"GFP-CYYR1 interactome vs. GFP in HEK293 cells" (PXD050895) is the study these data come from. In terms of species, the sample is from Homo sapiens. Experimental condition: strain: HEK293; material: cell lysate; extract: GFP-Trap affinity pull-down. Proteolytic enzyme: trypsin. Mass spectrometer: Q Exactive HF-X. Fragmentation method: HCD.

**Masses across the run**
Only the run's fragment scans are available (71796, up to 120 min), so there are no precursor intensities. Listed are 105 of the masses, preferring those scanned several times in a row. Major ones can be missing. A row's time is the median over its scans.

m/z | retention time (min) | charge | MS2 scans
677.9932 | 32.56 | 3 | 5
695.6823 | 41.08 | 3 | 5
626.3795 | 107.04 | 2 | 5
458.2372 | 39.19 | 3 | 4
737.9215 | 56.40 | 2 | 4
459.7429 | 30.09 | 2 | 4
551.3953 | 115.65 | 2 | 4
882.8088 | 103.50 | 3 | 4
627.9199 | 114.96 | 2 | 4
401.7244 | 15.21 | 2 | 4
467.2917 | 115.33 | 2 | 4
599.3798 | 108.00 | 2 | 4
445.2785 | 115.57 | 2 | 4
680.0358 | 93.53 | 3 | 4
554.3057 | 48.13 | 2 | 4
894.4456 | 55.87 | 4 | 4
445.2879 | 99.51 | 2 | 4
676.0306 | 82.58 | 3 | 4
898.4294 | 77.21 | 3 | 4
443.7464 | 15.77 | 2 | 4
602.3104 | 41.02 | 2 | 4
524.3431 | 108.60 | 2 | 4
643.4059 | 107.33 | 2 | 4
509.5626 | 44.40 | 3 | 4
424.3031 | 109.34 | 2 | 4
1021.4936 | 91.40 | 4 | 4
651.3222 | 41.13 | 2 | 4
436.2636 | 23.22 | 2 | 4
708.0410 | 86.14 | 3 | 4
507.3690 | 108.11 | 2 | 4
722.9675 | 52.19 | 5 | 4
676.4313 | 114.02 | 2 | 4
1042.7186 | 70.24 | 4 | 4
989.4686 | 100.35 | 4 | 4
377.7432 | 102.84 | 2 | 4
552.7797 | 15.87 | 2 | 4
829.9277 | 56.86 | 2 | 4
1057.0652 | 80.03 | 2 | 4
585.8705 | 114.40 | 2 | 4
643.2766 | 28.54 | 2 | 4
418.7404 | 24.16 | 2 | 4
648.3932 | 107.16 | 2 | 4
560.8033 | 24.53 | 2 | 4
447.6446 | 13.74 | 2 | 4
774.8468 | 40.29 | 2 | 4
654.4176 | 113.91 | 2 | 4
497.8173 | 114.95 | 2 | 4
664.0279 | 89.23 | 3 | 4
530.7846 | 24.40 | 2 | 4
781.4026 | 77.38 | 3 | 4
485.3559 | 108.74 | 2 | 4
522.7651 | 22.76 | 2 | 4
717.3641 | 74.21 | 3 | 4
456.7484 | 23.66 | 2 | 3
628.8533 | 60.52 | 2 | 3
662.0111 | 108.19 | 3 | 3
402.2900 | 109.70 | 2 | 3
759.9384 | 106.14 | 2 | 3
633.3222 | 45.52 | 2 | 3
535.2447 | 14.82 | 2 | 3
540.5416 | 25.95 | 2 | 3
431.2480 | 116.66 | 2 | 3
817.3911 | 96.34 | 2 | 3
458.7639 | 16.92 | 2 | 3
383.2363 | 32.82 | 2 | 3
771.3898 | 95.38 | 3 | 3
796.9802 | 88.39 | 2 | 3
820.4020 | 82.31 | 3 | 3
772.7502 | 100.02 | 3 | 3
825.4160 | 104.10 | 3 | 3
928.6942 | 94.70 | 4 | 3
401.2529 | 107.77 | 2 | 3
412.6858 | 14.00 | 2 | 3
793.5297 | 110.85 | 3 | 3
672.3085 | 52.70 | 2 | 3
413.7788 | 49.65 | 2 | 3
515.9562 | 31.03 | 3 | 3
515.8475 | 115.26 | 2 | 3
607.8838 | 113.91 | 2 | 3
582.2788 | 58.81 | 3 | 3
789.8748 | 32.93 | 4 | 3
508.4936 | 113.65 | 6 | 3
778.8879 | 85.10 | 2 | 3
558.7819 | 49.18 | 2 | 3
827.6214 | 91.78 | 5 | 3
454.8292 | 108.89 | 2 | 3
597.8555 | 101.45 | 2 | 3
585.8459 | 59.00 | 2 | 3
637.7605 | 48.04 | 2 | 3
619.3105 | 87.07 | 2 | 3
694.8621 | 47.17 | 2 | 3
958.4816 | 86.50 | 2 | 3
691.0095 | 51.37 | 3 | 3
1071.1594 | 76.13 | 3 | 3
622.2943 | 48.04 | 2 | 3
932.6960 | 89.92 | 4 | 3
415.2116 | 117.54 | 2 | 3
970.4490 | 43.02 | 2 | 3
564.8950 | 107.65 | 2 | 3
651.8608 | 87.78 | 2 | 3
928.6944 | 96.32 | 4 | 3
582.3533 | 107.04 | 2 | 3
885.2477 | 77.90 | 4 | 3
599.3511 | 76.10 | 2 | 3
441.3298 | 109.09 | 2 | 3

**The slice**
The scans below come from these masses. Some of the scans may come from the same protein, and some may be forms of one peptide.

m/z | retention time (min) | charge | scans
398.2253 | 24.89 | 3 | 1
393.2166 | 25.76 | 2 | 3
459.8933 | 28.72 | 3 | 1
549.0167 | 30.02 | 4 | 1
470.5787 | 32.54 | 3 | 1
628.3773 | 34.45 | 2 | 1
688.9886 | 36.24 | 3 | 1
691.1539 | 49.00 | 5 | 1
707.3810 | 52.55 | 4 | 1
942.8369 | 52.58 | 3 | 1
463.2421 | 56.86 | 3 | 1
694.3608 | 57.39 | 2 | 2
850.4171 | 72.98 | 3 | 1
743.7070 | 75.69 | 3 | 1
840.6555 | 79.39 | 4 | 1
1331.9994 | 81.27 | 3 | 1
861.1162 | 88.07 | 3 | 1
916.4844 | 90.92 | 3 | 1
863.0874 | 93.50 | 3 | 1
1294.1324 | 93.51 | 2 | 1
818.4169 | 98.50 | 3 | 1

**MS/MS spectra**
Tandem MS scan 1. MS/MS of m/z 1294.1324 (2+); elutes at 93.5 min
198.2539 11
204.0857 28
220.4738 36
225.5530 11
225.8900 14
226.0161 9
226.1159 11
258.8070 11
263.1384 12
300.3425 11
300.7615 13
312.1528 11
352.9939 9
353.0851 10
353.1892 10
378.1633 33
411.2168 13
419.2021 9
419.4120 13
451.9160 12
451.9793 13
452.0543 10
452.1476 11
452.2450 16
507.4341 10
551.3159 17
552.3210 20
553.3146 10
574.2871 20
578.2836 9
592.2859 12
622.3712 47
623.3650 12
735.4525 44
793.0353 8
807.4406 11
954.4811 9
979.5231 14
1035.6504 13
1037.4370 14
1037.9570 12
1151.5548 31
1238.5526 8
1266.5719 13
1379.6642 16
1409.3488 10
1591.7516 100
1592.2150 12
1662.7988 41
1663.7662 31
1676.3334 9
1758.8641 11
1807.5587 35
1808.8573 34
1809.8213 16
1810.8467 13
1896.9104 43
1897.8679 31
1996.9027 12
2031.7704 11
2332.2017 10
Fragment annotation: y15 at 1591.7516, y6 at 622.3712, y7 at 735.4525, y18 at 1896.9104, y16 at 1662.7988, b3 at 378.1633, y11 at 1151.5548, b5-H2O at 574.2871, y13 at 1379.6642, y9 at 979.5231, y12 at 1266.5719, b2 at 263.1384, b5 at 592.2859
Match: YVDLTVSFAPDIDGDEDLPGPPVR, 0.99

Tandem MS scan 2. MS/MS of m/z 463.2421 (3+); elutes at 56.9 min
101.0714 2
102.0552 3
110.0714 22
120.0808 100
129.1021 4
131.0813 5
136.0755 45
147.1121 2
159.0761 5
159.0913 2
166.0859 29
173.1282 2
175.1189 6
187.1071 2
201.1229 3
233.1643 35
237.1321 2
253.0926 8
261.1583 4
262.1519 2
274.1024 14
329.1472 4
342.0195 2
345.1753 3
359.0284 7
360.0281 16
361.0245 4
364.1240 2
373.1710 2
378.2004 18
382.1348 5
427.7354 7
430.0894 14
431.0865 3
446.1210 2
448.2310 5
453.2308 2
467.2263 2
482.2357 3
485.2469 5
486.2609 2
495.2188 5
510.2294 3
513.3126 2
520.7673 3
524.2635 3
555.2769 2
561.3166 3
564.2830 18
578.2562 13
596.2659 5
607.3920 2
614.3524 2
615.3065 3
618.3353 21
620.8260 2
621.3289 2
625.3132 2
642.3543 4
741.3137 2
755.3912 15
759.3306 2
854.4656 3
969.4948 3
Fragment annotation: imm(F) at 120.0808, a2 at 233.1643, imm(H) at 110.0714, y5 at 618.3353, y10^2+ at 564.2830, y6^2+ at 378.2004, y6 at 755.3912, internal SAD at 274.1024, y7^2+ at 427.7354, y1 at 175.1189, internal SA at 159.0761, internal SA-CO at 131.0813, y3 at 448.2310, y8^2+ at 485.2469, b2 at 261.1583, b6-H2O at 615.3065, y4 at 561.3166, y9^2+ at 520.7673, internal IS at 201.1229, y7 at 854.4656, y8 at 969.4948, internal IS-CO at 173.1282, imm(W) at 159.0913, y10-H2O^2+ at 555.2769, y11^2+ 13C at 621.3289, y11^2+ at 620.8260, internal SADV at 373.1710, y2 at 262.1519
Match: FISADVHGIWSR, 0.99
Probably co-isolated: HDELTYF [z=2] - y1 at 166.0859, b2 at 253.0926, y2 at 329.1472, b3 at 382.1348, b4 at 495.2188, b5 at 596.2659, b6 at 759.3306

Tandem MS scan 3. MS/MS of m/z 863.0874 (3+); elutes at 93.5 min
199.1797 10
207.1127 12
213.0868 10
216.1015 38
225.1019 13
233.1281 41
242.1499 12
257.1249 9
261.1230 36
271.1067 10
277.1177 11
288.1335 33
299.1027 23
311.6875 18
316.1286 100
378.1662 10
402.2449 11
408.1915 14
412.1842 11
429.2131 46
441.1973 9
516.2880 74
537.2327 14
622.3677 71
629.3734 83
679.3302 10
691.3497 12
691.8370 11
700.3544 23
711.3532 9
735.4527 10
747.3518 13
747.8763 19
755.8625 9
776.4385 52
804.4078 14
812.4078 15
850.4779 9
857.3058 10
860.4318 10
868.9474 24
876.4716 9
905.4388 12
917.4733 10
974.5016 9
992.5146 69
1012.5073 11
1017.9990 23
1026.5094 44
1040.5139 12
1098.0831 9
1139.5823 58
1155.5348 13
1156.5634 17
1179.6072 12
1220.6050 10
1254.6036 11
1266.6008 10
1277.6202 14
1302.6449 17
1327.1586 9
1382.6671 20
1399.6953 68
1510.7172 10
Same neutral mass as scan 1, in a different charge state and at about the same time. Recurring here: that scan's b3, y6 and y7.
Fragment annotation: y6 at 622.3677, y6^2+ at 311.6875, y17^2+ at 905.4388, y7 at 735.4527, y12 at 1266.6008, b3 at 378.1662, y8 at 850.4779
Match: YVDLTVSFAPDIDGDEDLPGPPVR, 0.90

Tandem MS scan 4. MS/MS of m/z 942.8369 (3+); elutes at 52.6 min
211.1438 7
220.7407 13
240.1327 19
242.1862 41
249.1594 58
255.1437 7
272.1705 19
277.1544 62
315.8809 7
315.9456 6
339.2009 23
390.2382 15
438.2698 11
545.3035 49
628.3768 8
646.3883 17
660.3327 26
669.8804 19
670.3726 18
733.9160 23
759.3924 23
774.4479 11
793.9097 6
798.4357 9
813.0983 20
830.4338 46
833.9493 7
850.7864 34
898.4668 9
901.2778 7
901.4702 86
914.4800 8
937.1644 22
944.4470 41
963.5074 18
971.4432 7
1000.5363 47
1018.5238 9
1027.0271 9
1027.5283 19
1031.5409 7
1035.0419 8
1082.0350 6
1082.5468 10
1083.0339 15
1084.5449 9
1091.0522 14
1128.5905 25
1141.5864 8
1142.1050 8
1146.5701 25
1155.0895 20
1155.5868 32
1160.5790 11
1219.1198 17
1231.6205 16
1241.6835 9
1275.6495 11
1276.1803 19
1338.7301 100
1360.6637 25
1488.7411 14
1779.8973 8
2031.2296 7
Fragment annotation: y13 at 1338.7301, y9 at 901.4702, b2 at 277.1544, a2 at 249.1594, y5 at 545.3035, y10 at 1000.5363, y8 at 830.4338, internal LK at 242.1862, y23^3+ at 850.7864, y21^2+ 13C at 1155.5868, y6 at 660.3327, y11 at 1128.5905, y21-NH3^2+ at 1146.5701, b11 at 1360.6637, internal PLQ at 339.2009, y14^2+ at 733.9160, y7 at 759.3924, precursor-NH3^3+ at 937.1644, y21^2+ at 1155.0895, y2 at 272.1705, y13^2+ at 669.8804, y19^2+ 13C at 1027.5283, b16^2+ at 963.5074, y22^2+ at 1219.1198, b5 at 646.3883, b10 at 1231.6205, b3 at 390.2382, b12 at 1488.7411, y20^2+ at 1091.0522, b9 at 1160.5790, b6 at 774.4479, y23^2+ at 1275.6495, internal PLQV at 438.2698, y20-NH3^2+ at 1082.5468, y12 at 1241.6835, y19-NH3^2+ at 1018.5238, y17^2+ at 898.4668, y19^2+ at 1027.0271, y15^2+ at 798.4357, b5-H2O at 628.3768, b20^2+ at 1141.5864, y16^2+ at 833.9493, y2-NH3 at 255.1437, b8 at 1031.5409, internal PL at 211.1438, y20-H2O^2+ at 1082.0350
Match: YILKQQQEEAEKPLQVAAVDSSVPR, 0.99

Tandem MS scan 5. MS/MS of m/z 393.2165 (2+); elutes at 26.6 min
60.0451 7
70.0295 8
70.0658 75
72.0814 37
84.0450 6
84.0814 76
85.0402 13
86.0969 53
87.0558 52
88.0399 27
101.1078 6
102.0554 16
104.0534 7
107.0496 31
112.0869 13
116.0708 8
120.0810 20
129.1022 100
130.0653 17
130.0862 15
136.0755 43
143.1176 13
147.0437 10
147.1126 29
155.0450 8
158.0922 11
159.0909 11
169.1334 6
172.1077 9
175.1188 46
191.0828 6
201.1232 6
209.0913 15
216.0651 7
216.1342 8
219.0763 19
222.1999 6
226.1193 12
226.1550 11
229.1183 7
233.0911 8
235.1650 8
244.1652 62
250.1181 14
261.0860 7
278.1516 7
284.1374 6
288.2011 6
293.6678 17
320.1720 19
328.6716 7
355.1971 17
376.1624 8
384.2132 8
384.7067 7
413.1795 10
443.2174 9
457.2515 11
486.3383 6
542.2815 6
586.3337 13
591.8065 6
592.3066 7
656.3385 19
Fragment annotation: no ion series assigned
Match: no confident match

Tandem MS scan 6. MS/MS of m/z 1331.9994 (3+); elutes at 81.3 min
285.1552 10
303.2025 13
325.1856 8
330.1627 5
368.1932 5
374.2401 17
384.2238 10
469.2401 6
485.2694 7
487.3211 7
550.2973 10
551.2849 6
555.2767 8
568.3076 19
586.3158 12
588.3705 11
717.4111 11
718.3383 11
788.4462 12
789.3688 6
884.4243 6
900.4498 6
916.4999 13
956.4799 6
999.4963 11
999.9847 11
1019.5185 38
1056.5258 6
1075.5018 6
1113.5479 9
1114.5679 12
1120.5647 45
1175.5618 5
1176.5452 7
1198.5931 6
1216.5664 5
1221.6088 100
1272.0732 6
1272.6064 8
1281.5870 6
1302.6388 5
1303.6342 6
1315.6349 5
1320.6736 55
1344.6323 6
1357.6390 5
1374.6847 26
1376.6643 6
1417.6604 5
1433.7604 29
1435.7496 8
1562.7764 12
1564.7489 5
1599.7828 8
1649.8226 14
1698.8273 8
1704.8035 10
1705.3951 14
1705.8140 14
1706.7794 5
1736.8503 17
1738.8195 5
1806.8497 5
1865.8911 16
Fragment annotation: y12 at 1221.6088, y13 at 1320.6736, y11 at 1120.5647, y10 at 1019.5185, y14 at 1433.7604, b13 at 1374.6847, b6-H2O at 568.3076, y17 at 1736.8503, y4 at 374.2401, y18 at 1865.8911, y16 at 1649.8226, y9 at 916.4999, y3 at 303.2025, y8 at 788.4462, b6 at 586.3158, y6 at 588.3705, y7 at 717.4111, internal PESFEK at 718.3383, b19-H2O^2+ at 999.4963, b19-NH3^2+ at 999.9847, internal VGQ at 285.1552, b4 at 384.2238, internal PQV at 325.1856, b15 at 1599.7828, internal PQVTE at 555.2767, b24-NH3^2+ at 1272.6064, b5 at 485.2694, y5 at 487.3211, b12 at 1303.6342, b20-NH3^2+ at 1056.5258, b17^2+ at 900.4498, b18-NH3^2+ at 956.4799, internal VTE at 330.1627, b11 at 1175.5618, b13-NH3 at 1357.6390
Match: VVGQTTPESFEKAPQVTESIESSELVTTCQAETLAGVK, 0.99

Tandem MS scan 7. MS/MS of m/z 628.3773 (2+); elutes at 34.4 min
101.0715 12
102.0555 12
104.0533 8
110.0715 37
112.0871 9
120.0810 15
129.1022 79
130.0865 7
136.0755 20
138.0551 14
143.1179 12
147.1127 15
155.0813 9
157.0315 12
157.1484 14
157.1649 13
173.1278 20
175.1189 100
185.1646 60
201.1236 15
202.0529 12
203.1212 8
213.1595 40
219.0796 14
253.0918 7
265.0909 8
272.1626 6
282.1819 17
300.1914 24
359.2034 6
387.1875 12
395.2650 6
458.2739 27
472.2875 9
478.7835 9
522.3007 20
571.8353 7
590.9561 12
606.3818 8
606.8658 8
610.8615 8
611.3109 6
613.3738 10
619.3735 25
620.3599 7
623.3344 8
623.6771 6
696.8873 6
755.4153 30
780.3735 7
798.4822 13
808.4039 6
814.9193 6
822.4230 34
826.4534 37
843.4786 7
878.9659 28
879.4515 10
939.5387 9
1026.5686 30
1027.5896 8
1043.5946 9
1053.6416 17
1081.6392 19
Fragment annotation: y1 at 175.1189, a2 at 185.1646, b2 at 213.1595, y8-NH3 at 826.4534, y10-NH3 at 1026.5686, y7-NH3 at 755.4153, y4 at 458.2739, precursor-H2O^2+ at 619.3735, b3 at 300.1914, internal SI-CO at 173.1278, y10^2+ at 522.3007, b11 at 1081.6392, b3-H2O at 282.1819, a11 at 1053.6416, internal SI at 201.1236, b8 at 798.4822, y9-NH3 at 939.5387, y9^2+ at 478.7835, y10 at 1043.5946, imm(R-NH3) at 112.0871, y11^2+ at 571.8353, y8 at 843.4786, internal SIA at 272.1626, b4-H2O at 395.2650
Match: LVSIAGTRPSVR, 0.99

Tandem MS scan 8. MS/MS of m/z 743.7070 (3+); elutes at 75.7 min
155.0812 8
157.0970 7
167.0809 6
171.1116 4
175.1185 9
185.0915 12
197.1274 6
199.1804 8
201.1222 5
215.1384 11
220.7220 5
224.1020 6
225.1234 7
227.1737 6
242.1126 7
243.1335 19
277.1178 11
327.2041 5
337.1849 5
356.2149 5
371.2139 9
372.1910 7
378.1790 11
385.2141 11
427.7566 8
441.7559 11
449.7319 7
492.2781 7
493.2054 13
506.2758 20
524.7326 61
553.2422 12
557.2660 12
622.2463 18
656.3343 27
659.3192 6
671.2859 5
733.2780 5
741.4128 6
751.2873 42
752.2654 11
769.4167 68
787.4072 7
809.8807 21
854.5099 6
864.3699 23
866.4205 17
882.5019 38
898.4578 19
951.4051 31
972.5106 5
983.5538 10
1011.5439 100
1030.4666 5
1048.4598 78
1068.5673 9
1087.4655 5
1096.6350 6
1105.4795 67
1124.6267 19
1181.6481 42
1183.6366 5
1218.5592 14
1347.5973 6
Fragment annotation: b9 at 1011.5439, y9 at 1048.4598, b7 at 769.4167, y10 at 1105.4795, y9^2+ at 524.7326, y6 at 751.2873, b11 at 1181.6481, b8 at 882.5019, y8 at 951.4051, b6 at 656.3343, y7 at 864.3699, b9^2+ at 506.2758, b10 at 1124.6267, internal LE at 243.1335, y5 at 622.2463, y11 at 1218.5592, y4 at 493.2054, b5 at 557.2660, internal PS at 185.0915, y10^2+ at 553.2422, internal LE-CO at 215.1384, b8^2+ at 441.7559, y3 at 378.1790, b7^2+ at 385.2141, a9 at 983.5538, internal LL-CO at 199.1804, internal GP at 155.0812, internal PS-CO at 157.0970, internal GPS at 242.1126, internal LE-H2O at 225.1234, a10 at 1096.6350, internal LL at 227.1737, y12 at 1347.5973, a8 at 854.5099, internal PS-H2O at 167.0809, internal GPS-H2O at 224.1020, internal PSIEED at 671.2859, internal LLE at 356.2149, y10-H2O at 1087.4655, y6-H2O at 733.2780, internal SI at 201.1222, b2 at 171.1116
Match: LGRDDVLLELGPSIEEDCQK, 0.99

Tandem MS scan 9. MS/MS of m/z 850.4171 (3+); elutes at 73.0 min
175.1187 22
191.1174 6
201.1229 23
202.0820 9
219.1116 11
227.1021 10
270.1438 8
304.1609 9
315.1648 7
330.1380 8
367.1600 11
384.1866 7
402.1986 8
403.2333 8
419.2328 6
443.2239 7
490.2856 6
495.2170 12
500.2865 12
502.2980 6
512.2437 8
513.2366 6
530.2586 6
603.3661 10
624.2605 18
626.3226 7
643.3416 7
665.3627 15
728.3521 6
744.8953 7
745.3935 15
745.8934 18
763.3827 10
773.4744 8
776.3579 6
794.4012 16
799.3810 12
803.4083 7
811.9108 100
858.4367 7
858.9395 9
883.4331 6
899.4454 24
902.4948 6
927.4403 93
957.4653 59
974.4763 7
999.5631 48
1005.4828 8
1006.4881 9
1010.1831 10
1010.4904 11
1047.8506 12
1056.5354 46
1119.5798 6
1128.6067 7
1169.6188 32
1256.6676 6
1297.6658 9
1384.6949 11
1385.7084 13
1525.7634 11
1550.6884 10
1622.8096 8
Fragment annotation: y15^2+ at 811.9108, b8 at 927.4403, y9 at 999.5631, a8 at 899.4454, y1 at 175.1187, internal PPGDQE at 624.2605, b7 at 799.3810, internal PPGDQ at 495.2170, y9^2+ at 500.2865, internal PPGD at 367.1600, y14 at 1525.7634, y14^2+ at 763.3827, b14 at 1550.6884, y5 at 603.3661, internal EP at 227.1021, b9-H2O at 1006.4881, y15 at 1622.8096, y7 at 773.4744, y15-NH3^2+ at 803.4083, y10 at 1128.6067, b6 at 728.3521, y4 at 490.2856, y11 at 1256.6676, y8 at 902.4948
Match: WRAGEQAQPPGDQEPEAVLAMLR, 0.90

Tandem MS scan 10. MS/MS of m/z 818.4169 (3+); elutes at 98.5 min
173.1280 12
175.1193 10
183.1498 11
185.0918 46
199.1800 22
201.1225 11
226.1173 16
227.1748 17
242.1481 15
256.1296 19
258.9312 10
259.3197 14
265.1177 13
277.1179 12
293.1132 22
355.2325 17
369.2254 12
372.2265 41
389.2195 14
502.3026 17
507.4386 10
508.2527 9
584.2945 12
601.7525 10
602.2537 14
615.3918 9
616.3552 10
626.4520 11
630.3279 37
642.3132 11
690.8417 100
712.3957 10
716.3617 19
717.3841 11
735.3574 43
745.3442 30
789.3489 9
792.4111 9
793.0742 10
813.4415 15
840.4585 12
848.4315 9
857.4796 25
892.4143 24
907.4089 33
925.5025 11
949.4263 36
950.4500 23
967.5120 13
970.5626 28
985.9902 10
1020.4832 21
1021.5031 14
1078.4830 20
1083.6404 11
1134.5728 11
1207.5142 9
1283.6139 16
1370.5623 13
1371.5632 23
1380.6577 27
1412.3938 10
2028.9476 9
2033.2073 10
Fragment annotation: y3 at 372.2265, y6 at 630.3279, y9 at 949.4263, y7 at 745.3442, b8 at 970.5626, b7 at 857.4796, y8 at 892.4143, a2 at 199.1800, y10 at 1078.4830, b2 at 227.1748, b3 at 355.2325, b4 at 502.3026, internal LQF at 389.2195, y12 at 1370.5623, b7-NH3 at 840.4585, b9 at 1083.6404, b5 at 615.3918, y11 at 1207.5142
Match: LLQFIQNIIYEEGFDGSNPQK, 0.99

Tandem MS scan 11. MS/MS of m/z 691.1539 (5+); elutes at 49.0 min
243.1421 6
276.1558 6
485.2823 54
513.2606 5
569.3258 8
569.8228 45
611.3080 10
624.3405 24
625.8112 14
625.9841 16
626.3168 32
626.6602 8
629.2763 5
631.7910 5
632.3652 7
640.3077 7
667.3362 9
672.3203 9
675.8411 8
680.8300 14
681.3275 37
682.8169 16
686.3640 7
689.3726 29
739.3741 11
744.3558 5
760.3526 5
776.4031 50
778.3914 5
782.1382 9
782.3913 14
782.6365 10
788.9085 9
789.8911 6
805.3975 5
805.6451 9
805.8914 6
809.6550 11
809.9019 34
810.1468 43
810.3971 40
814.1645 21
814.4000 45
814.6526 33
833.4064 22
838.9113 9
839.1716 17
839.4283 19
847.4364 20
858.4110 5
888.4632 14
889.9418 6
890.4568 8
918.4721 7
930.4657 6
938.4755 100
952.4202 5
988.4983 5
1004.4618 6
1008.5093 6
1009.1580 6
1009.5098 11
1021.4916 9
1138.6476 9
Fragment annotation: y16^2+ at 938.4755, y16^3+ 13C at 626.3168, y10^2+ at 624.3405, y14^2+ at 833.4064, y16^3+ at 625.9841, b13^2+ at 739.3741, b6 at 672.3203, b14^2+ at 788.9085, y15^2+ at 889.9418, y2 at 276.1558, y13^2+ at 789.8911, internal PISSED at 629.2763
Match: VVQTDETARKPDHVPISSEDERNAIFQLEK, 0.90

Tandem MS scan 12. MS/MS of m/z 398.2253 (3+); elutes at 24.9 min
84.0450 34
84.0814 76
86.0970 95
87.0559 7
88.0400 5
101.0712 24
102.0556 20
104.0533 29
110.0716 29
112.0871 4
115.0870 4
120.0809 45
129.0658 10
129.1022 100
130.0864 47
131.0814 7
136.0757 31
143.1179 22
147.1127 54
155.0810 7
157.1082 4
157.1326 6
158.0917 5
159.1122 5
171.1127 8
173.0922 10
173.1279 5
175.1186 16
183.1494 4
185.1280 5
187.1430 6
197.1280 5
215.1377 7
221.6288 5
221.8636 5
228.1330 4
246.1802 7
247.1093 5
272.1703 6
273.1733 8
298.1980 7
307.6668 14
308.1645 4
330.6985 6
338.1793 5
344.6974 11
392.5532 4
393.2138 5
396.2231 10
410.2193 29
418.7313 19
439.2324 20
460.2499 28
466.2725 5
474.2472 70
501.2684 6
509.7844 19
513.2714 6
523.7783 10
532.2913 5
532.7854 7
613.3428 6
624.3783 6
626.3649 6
Fragment annotation: y1-H2O at 129.1022, imm(K-NH3) at 84.0814, b7^2+ at 474.2472, y1 at 147.1127, y1-NH3 at 130.0864, imm(F) at 120.0809, imm(E-H2O) at 84.0450, imm(M) at 104.0533, b6^2+ at 410.2193, imm(Q) at 101.0712, imm(E) at 102.0556, b5^2+ at 344.6974, b8^2+ at 523.7783, y2 at 246.1802, b3^2+ at 221.6288, precursor-NH3^3+ at 392.5532, imm(R-NH3) at 112.0871, b2^2+ at 157.1082
Match: RREFVMQVK, 0.99

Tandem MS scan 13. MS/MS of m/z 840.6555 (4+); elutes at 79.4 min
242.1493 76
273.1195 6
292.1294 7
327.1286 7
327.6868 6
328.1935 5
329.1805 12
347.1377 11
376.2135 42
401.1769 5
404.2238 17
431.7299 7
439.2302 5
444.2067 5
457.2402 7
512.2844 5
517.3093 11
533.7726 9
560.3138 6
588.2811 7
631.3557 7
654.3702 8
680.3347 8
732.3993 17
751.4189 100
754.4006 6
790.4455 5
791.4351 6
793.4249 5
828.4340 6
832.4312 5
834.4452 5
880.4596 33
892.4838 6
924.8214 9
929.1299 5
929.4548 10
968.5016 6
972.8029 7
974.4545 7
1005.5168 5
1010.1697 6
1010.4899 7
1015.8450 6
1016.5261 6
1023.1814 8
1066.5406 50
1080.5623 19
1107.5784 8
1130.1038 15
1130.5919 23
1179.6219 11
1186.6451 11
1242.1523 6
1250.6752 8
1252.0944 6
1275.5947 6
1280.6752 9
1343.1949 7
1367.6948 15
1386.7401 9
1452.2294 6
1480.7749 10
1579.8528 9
Fragment annotation: y7 at 732.3993, y10 at 1107.5784, y26^3+ at 972.8029, y6 at 631.3557, y5 at 560.3138, b4 at 444.2067, y25^3+ at 929.1299
Match: SDLQMAVLSFEKDDDHNGHIDFITAASNLR, 0.60
Probably co-isolated: LQSQMSGQQLVEQSHVVLSTLWEPHITQR [z=4] - b2 at 242.1493, b3 at 329.1805, y3 at 404.2238, b4 at 457.2402, y4 at 517.3093, b5 at 588.2811, y5 at 654.3702, y6 at 751.4189, y7 at 880.4596, y8 at 1066.5406, y9 at 1179.6219, y10 at 1280.6752, y13 at 1579.8528

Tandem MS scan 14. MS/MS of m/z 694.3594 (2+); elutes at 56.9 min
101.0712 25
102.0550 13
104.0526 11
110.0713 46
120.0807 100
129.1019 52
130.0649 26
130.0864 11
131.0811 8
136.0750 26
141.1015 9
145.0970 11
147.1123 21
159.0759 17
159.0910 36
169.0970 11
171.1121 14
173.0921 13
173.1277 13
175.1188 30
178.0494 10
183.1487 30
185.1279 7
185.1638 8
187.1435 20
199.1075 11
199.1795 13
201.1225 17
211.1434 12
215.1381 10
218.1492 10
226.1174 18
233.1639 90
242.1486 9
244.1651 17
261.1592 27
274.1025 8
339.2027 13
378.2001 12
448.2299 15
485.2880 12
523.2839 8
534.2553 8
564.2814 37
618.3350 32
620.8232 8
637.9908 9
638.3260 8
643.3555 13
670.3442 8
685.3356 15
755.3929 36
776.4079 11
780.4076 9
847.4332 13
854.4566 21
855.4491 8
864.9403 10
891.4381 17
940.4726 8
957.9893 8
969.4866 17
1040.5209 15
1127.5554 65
The same neutral mass as scan 2, in a different charge state and at about the same time. Recurring here: that scan's y3, y5, y6, y6^2+, y7, y8, y10^2+ and y11^2+.
Fragment annotation: imm(F) at 120.0807, a2 at 233.1639, y10 at 1127.5554, imm(H) at 110.0713, y10^2+ at 564.2814, y6 at 755.3929, imm(W) at 159.0910, y5 at 618.3350, y1 at 175.1188, b2 at 261.1592, y7 at 854.4566, y8 at 969.4866, internal SA at 159.0759, internal IS at 201.1225, y3 at 448.2299, y9 at 1040.5209, internal GI at 171.1121, internal IS-CO at 173.1277, y6^2+ at 378.2001, internal SA-CO at 131.0811, b5 at 534.2553, internal SAD at 274.1025, y11^2+ at 620.8232
Match: FISADVHGIWSR, 0.99

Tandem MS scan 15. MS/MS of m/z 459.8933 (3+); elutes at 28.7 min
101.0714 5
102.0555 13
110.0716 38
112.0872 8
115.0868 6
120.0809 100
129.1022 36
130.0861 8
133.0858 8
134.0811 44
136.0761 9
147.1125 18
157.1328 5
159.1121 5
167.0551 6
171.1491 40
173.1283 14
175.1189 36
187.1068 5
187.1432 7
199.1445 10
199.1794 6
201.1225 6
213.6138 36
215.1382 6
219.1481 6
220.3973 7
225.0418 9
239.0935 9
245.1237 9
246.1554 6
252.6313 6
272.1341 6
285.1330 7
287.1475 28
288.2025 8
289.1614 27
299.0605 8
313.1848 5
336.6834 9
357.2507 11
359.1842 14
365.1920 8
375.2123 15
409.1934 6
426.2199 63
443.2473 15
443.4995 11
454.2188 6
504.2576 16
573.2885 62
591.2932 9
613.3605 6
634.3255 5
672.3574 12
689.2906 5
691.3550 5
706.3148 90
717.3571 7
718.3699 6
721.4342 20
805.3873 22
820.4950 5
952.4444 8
Fragment annotation: imm(F) at 120.0809, b6 at 706.3148, y3 at 426.2199, y4 at 573.2885, imm(H) at 110.0716, y1 at 175.1189, y3^2+ at 213.6138, y4^2+ at 287.1475, y2 at 289.1614, b7 at 805.3873, b4 at 504.2576, b3 at 375.2123, imm(E) at 102.0555, y5 at 672.3574, y5^2+ at 336.6834, b5 at 591.2932, imm(R-NH3) at 112.0872, b8 at 952.4444, internal FH at 285.1330, b4^2+ at 252.6313, y3-NH3 at 409.1934, y2-NH3 at 272.1341, precursor-NH3^3+ at 454.2188, b6-NH3 at 689.2906
Match: RAFESDVFHNR, 0.99

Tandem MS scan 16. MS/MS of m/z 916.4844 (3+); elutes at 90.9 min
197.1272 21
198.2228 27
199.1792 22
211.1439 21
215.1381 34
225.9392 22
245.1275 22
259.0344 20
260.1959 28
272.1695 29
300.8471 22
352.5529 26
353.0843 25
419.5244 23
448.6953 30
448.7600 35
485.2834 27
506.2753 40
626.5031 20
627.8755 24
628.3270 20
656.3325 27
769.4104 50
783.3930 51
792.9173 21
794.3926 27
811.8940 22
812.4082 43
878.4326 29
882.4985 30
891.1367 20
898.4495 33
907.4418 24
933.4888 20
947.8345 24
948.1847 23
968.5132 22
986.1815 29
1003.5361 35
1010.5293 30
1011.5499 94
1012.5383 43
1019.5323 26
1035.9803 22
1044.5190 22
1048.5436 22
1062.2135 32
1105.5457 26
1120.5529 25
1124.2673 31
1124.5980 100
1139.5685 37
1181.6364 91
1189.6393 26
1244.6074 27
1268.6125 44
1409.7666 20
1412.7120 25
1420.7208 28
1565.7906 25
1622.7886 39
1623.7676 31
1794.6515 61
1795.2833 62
Fragment annotation: b9 at 1011.5499, b11 at 1181.6364, y13^2+ at 783.3930, b7 at 769.4104, y10 at 1268.6125, b9^2+ at 506.2753, y14 at 1622.7886, y9 at 1139.5685, y8 at 1010.5293, b8 at 882.4985, y2 at 260.1959, b6 at 656.3325, y13 at 1565.7906, y14^2+ at 811.8940
Match: LGRDDVLLELGPSIEEDCQKYILK selected as M+1, 0.90

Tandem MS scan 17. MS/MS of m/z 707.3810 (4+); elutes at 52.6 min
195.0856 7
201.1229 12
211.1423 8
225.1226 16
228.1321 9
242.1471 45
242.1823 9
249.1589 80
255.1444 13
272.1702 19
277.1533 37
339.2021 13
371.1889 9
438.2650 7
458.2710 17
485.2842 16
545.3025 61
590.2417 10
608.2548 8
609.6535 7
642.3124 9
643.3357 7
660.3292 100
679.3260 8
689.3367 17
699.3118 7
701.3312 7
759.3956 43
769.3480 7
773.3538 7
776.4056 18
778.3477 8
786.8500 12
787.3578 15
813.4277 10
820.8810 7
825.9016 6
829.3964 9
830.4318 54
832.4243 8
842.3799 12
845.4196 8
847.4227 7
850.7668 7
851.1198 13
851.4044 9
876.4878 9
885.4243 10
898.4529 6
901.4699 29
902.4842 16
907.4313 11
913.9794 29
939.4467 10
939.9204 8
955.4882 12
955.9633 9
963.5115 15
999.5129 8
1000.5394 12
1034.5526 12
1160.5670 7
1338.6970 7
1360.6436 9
Same neutral mass as scan 4, at another charge and at about the same time. Shared peaks include scan 4's b16^2+, y2, y5, y6, y7, y8, y9 and y10.
Fragment annotation: y6 at 660.3292, a2 at 249.1589, y5 at 545.3025, y8 at 830.4318, internal LQ at 242.1471, y7 at 759.3956, b2 at 277.1533, y9 at 901.4699, b15^2+ at 913.9794, y2 at 272.1702, y4 at 458.2710, b16^2+ at 963.5115, y2-NH3 at 255.1444, internal PLQ at 339.2021, y10 at 1000.5394, b18^2+ at 1034.5526, internal SSVP at 371.1889, internal QV at 228.1321, y6-H2O at 642.3124, internal PL at 211.1423, b15^3+ at 609.6535
Match: YILKQQQEEAEKPLQVAAVDSSVPR, 0.90

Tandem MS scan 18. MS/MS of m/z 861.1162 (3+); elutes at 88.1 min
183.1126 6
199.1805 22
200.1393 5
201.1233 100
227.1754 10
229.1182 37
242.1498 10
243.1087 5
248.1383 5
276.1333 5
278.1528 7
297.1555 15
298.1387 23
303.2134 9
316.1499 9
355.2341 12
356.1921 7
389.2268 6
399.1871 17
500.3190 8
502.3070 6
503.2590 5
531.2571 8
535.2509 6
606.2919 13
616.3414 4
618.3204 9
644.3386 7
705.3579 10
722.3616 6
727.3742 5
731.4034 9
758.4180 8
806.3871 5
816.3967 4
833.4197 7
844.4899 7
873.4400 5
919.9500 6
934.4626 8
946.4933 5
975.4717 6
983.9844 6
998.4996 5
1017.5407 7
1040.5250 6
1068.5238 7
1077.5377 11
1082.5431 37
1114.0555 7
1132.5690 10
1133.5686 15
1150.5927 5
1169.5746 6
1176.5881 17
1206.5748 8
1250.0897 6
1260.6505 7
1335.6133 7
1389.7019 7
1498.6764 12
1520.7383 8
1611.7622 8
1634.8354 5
Against scan 10, this peptide measures about 128.10 Da heavier. Recurring here: scan 10's b2, b3 and b4. Shifted by that mass: scan 10's y3 to 500.3190 (y4 here), y6 to 758.4180 (y7 here), y7 to 873.4400 (y8 here), y9 to 1077.5377 (y10 here), y10 to 1206.5748 (y11 here).
Fragment annotation: a2 at 199.1805, y13 at 1498.6764, b3 at 355.2341, y10 at 1077.5377, b2 at 227.1754, y4-NH3^2+ at 242.1498, y7 at 758.4180, y4 at 500.3190, y11 at 1206.5748, y14 at 1611.7622, internal IQN at 356.1921, y12 at 1335.6133, y19^2+ at 1114.0555, y17^2+ at 983.9844, y16^2+ at 919.9500, y20-NH3^2+ at 1169.5746, y18^2+ at 1040.5250, b4 at 502.3070, y17-NH3^2+ at 975.4717, y14^2+ at 806.3871, y8 at 873.4400, internal FIQN at 503.2590
Match: LLQFIQNIIYEEGFDGSNPQKK, 0.99
Probably co-isolated: DLSTPAQYALMEKDALQVAQEMK [z=3] - b2 at 229.1182, y2 at 278.1528, b3 at 316.1499, y4 at 535.2509, y5 at 606.2919, y6 at 705.3579, y7 at 833.4197, y9 at 1017.5407, y10 at 1132.5690, y12 at 1389.7019, y13 at 1520.7383

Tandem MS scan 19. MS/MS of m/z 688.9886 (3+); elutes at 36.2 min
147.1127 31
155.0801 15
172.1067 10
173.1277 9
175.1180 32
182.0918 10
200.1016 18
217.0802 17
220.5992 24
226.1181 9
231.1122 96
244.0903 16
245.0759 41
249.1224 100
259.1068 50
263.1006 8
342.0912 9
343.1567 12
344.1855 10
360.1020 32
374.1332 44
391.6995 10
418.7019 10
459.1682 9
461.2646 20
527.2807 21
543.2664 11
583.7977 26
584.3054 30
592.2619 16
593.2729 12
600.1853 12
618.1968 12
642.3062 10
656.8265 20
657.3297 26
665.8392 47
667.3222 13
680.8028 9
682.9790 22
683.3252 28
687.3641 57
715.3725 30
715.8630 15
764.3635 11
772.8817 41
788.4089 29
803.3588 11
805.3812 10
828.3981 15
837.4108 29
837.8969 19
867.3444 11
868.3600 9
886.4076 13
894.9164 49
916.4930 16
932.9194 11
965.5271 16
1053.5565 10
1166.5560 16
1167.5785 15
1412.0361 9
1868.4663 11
Fragment annotation: a2 at 249.1224, y6 at 687.3641, b2-H2O at 259.1068, y15^2+ at 894.9164, y11^2+ at 665.8392, b3-H2O at 374.1332, internal DE at 245.0759, y13^2+ at 772.8817, internal DED at 360.1020, y1 at 147.1127, y12^2+ at 715.3725, y10^2+ at 584.3054, y14^2+ at 837.4108, y7 at 788.4089, y11-NH3^2+ at 657.3297, precursor-H2O^3+ at 682.9790, y9^2+ at 527.2807, y4 at 461.2646, y11-H2O^2+ at 656.8265, internal ES at 217.0802, y8 at 916.4930, y14-H2O^2+ at 828.3981, y15-NH3^2+ at 886.4076, b5-H2O at 618.1968, y13-NH3^2+ at 764.3635, internal YNHK at 543.2664, y6^2+ at 344.1855, y9 at 1053.5565, internal DED-H2O at 342.0912, internal DEDV at 459.1682, b11-H2O^2+ at 680.8028, internal FD at 263.1006
Match: EFDEDVYNHKTPESNIK, 0.99

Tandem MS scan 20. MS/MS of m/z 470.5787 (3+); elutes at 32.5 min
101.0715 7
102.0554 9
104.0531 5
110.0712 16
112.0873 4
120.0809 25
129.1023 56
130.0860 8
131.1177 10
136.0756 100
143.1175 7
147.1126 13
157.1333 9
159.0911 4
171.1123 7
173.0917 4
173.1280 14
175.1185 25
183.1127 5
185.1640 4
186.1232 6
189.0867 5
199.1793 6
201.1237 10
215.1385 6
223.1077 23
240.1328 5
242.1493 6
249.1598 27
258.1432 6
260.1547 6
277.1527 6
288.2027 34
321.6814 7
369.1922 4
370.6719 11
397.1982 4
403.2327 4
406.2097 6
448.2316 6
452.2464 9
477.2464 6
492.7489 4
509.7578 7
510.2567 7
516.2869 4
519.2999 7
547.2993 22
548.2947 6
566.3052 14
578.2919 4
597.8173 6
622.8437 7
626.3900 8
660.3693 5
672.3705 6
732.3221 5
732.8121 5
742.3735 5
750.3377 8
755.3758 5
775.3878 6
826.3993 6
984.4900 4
Fragment annotation: imm(Y) at 136.0756, y1-H2O at 129.1023, b4 at 547.2993, y1 at 147.1126, y1-NH3 at 130.0860, y7 at 750.3377, a4 at 519.2999, a1 at 101.0715, b3 at 448.2316, y2-NH3 at 258.1432, y4 at 477.2464, y3 at 406.2097, imm(M) at 104.0531, b5 at 660.3693, y7-H2O at 732.3221, y5 at 578.2919, imm(R-NH3) at 112.0873
Match: QRYVLGDTAMQK, 0.99

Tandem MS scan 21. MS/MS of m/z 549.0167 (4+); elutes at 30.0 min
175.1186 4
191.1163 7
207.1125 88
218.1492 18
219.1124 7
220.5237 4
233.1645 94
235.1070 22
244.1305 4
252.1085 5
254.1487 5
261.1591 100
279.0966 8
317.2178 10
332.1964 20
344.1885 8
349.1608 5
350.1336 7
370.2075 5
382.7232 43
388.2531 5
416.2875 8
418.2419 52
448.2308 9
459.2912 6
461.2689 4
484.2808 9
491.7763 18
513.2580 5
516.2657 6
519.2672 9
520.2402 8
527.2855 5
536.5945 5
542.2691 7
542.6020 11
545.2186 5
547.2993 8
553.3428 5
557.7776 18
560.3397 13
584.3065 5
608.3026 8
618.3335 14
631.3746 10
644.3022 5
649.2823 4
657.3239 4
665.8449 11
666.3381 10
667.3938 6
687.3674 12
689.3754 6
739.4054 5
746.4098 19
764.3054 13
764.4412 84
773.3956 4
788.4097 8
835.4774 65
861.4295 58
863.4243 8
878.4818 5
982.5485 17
Compared with scan 19, this peptide measures about 128.09 Da heavier. Shared peaks include that scan's y4, y6, y6^2+, y7, y9^2+, y10^2+ and y11^2+.
Fragment annotation: b6 at 764.3054, y6 at 687.3674, y11^2+ at 665.8449, y6^2+ at 344.1885, y7 at 788.4097, b4 at 520.2402, y9^2+ at 527.2855, y10^2+ at 584.3065, b4-NH3^2+ at 252.1085, y4 at 461.2689, y11-NH3^2+ at 657.3239, b5 at 649.2823
Match: KEFDEDVYNHKTPESNIK, 0.90
Probably co-isolated: IFAPNHVVAK [z=2] - y2 at 218.1492, b2 at 261.1591, y3 at 317.2178, b3 at 332.1964, y4 at 416.2875, y5 at 553.3428, y7 at 764.4412, y8 at 835.4774, b8 at 878.4818, y9 at 982.5485

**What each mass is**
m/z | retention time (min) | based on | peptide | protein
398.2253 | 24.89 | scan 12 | RREFVMQVK | STAU1 (or a close relative)
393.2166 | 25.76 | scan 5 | unassigned | -
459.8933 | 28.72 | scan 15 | RAFESDVFHNR | TRAFD1
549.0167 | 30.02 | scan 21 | KEFDEDVYNHKTPESNIK | ELP4
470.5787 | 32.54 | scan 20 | QRYVLGDTAMQK | UBA6
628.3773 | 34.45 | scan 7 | LVSIAGTRPSVR | ELP4
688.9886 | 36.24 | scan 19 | EFDEDVYNHKTPESNIK | ELP4
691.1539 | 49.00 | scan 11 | VVQTDETARKPDHVPISSEDERNAIFQLEK | UBA6
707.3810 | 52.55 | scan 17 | YILKQQQEEAEKPLQVAAVDSSVPR | MYD88
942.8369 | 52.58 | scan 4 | YILKQQQEEAEKPLQVAAVDSSVPR | MYD88
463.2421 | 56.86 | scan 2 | FISADVHGIWSR | UBA6
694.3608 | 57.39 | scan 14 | FISADVHGIWSR | UBA6
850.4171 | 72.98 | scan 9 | WRAGEQAQPPGDQEPEAVLAMLR | BRAT1
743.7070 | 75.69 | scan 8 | LGRDDVLLELGPSIEEDCQK | MYD88
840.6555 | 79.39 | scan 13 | SDLQMAVLSFEKDDDHNGHIDFITAASNLR (uncertain) | UBA6, if the peptide is right
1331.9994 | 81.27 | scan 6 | VVGQTTPESFEKAPQVTESIESSELVTTCQAETLAGVK | AKAP12
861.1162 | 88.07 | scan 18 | LLQFIQNIIYEEGFDGSNPQKK | ELP4
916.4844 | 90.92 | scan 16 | LGRDDVLLELGPSIEEDCQKYILK selected as M+1 | MYD88
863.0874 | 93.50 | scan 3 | YVDLTVSFAPDIDGDEDLPGPPVR | UBA6
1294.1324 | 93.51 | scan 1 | YVDLTVSFAPDIDGDEDLPGPPVR | UBA6
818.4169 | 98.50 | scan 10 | LLQFIQNIIYEEGFDGSNPQK | ELP4

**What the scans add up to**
- Scans 1, 2, 3, 11, 14 and 20: 4 peptides of Ubiquitin-like modifier-activating enzyme 6 (UBA6, A0AVT1). These scans cover residues 47-58, 183-194, 801-830 and 1021-1044 of its 1052 residues. Scan 13 may belong here too.
- Scans 4, 8, 16 and 17: 3 peptides of Myeloid differentiation primary response protein MyD88 (MYD88, Q99836). These scans cover residues 96-140 of its 296 residues.
- Scans 7, 10, 18, 19 and 21: 5 peptides of Elongator complex protein 4 (ELP4, Q96EB1). These scans cover residues 46-57, 140-157 and 227-248 of its 424 residues.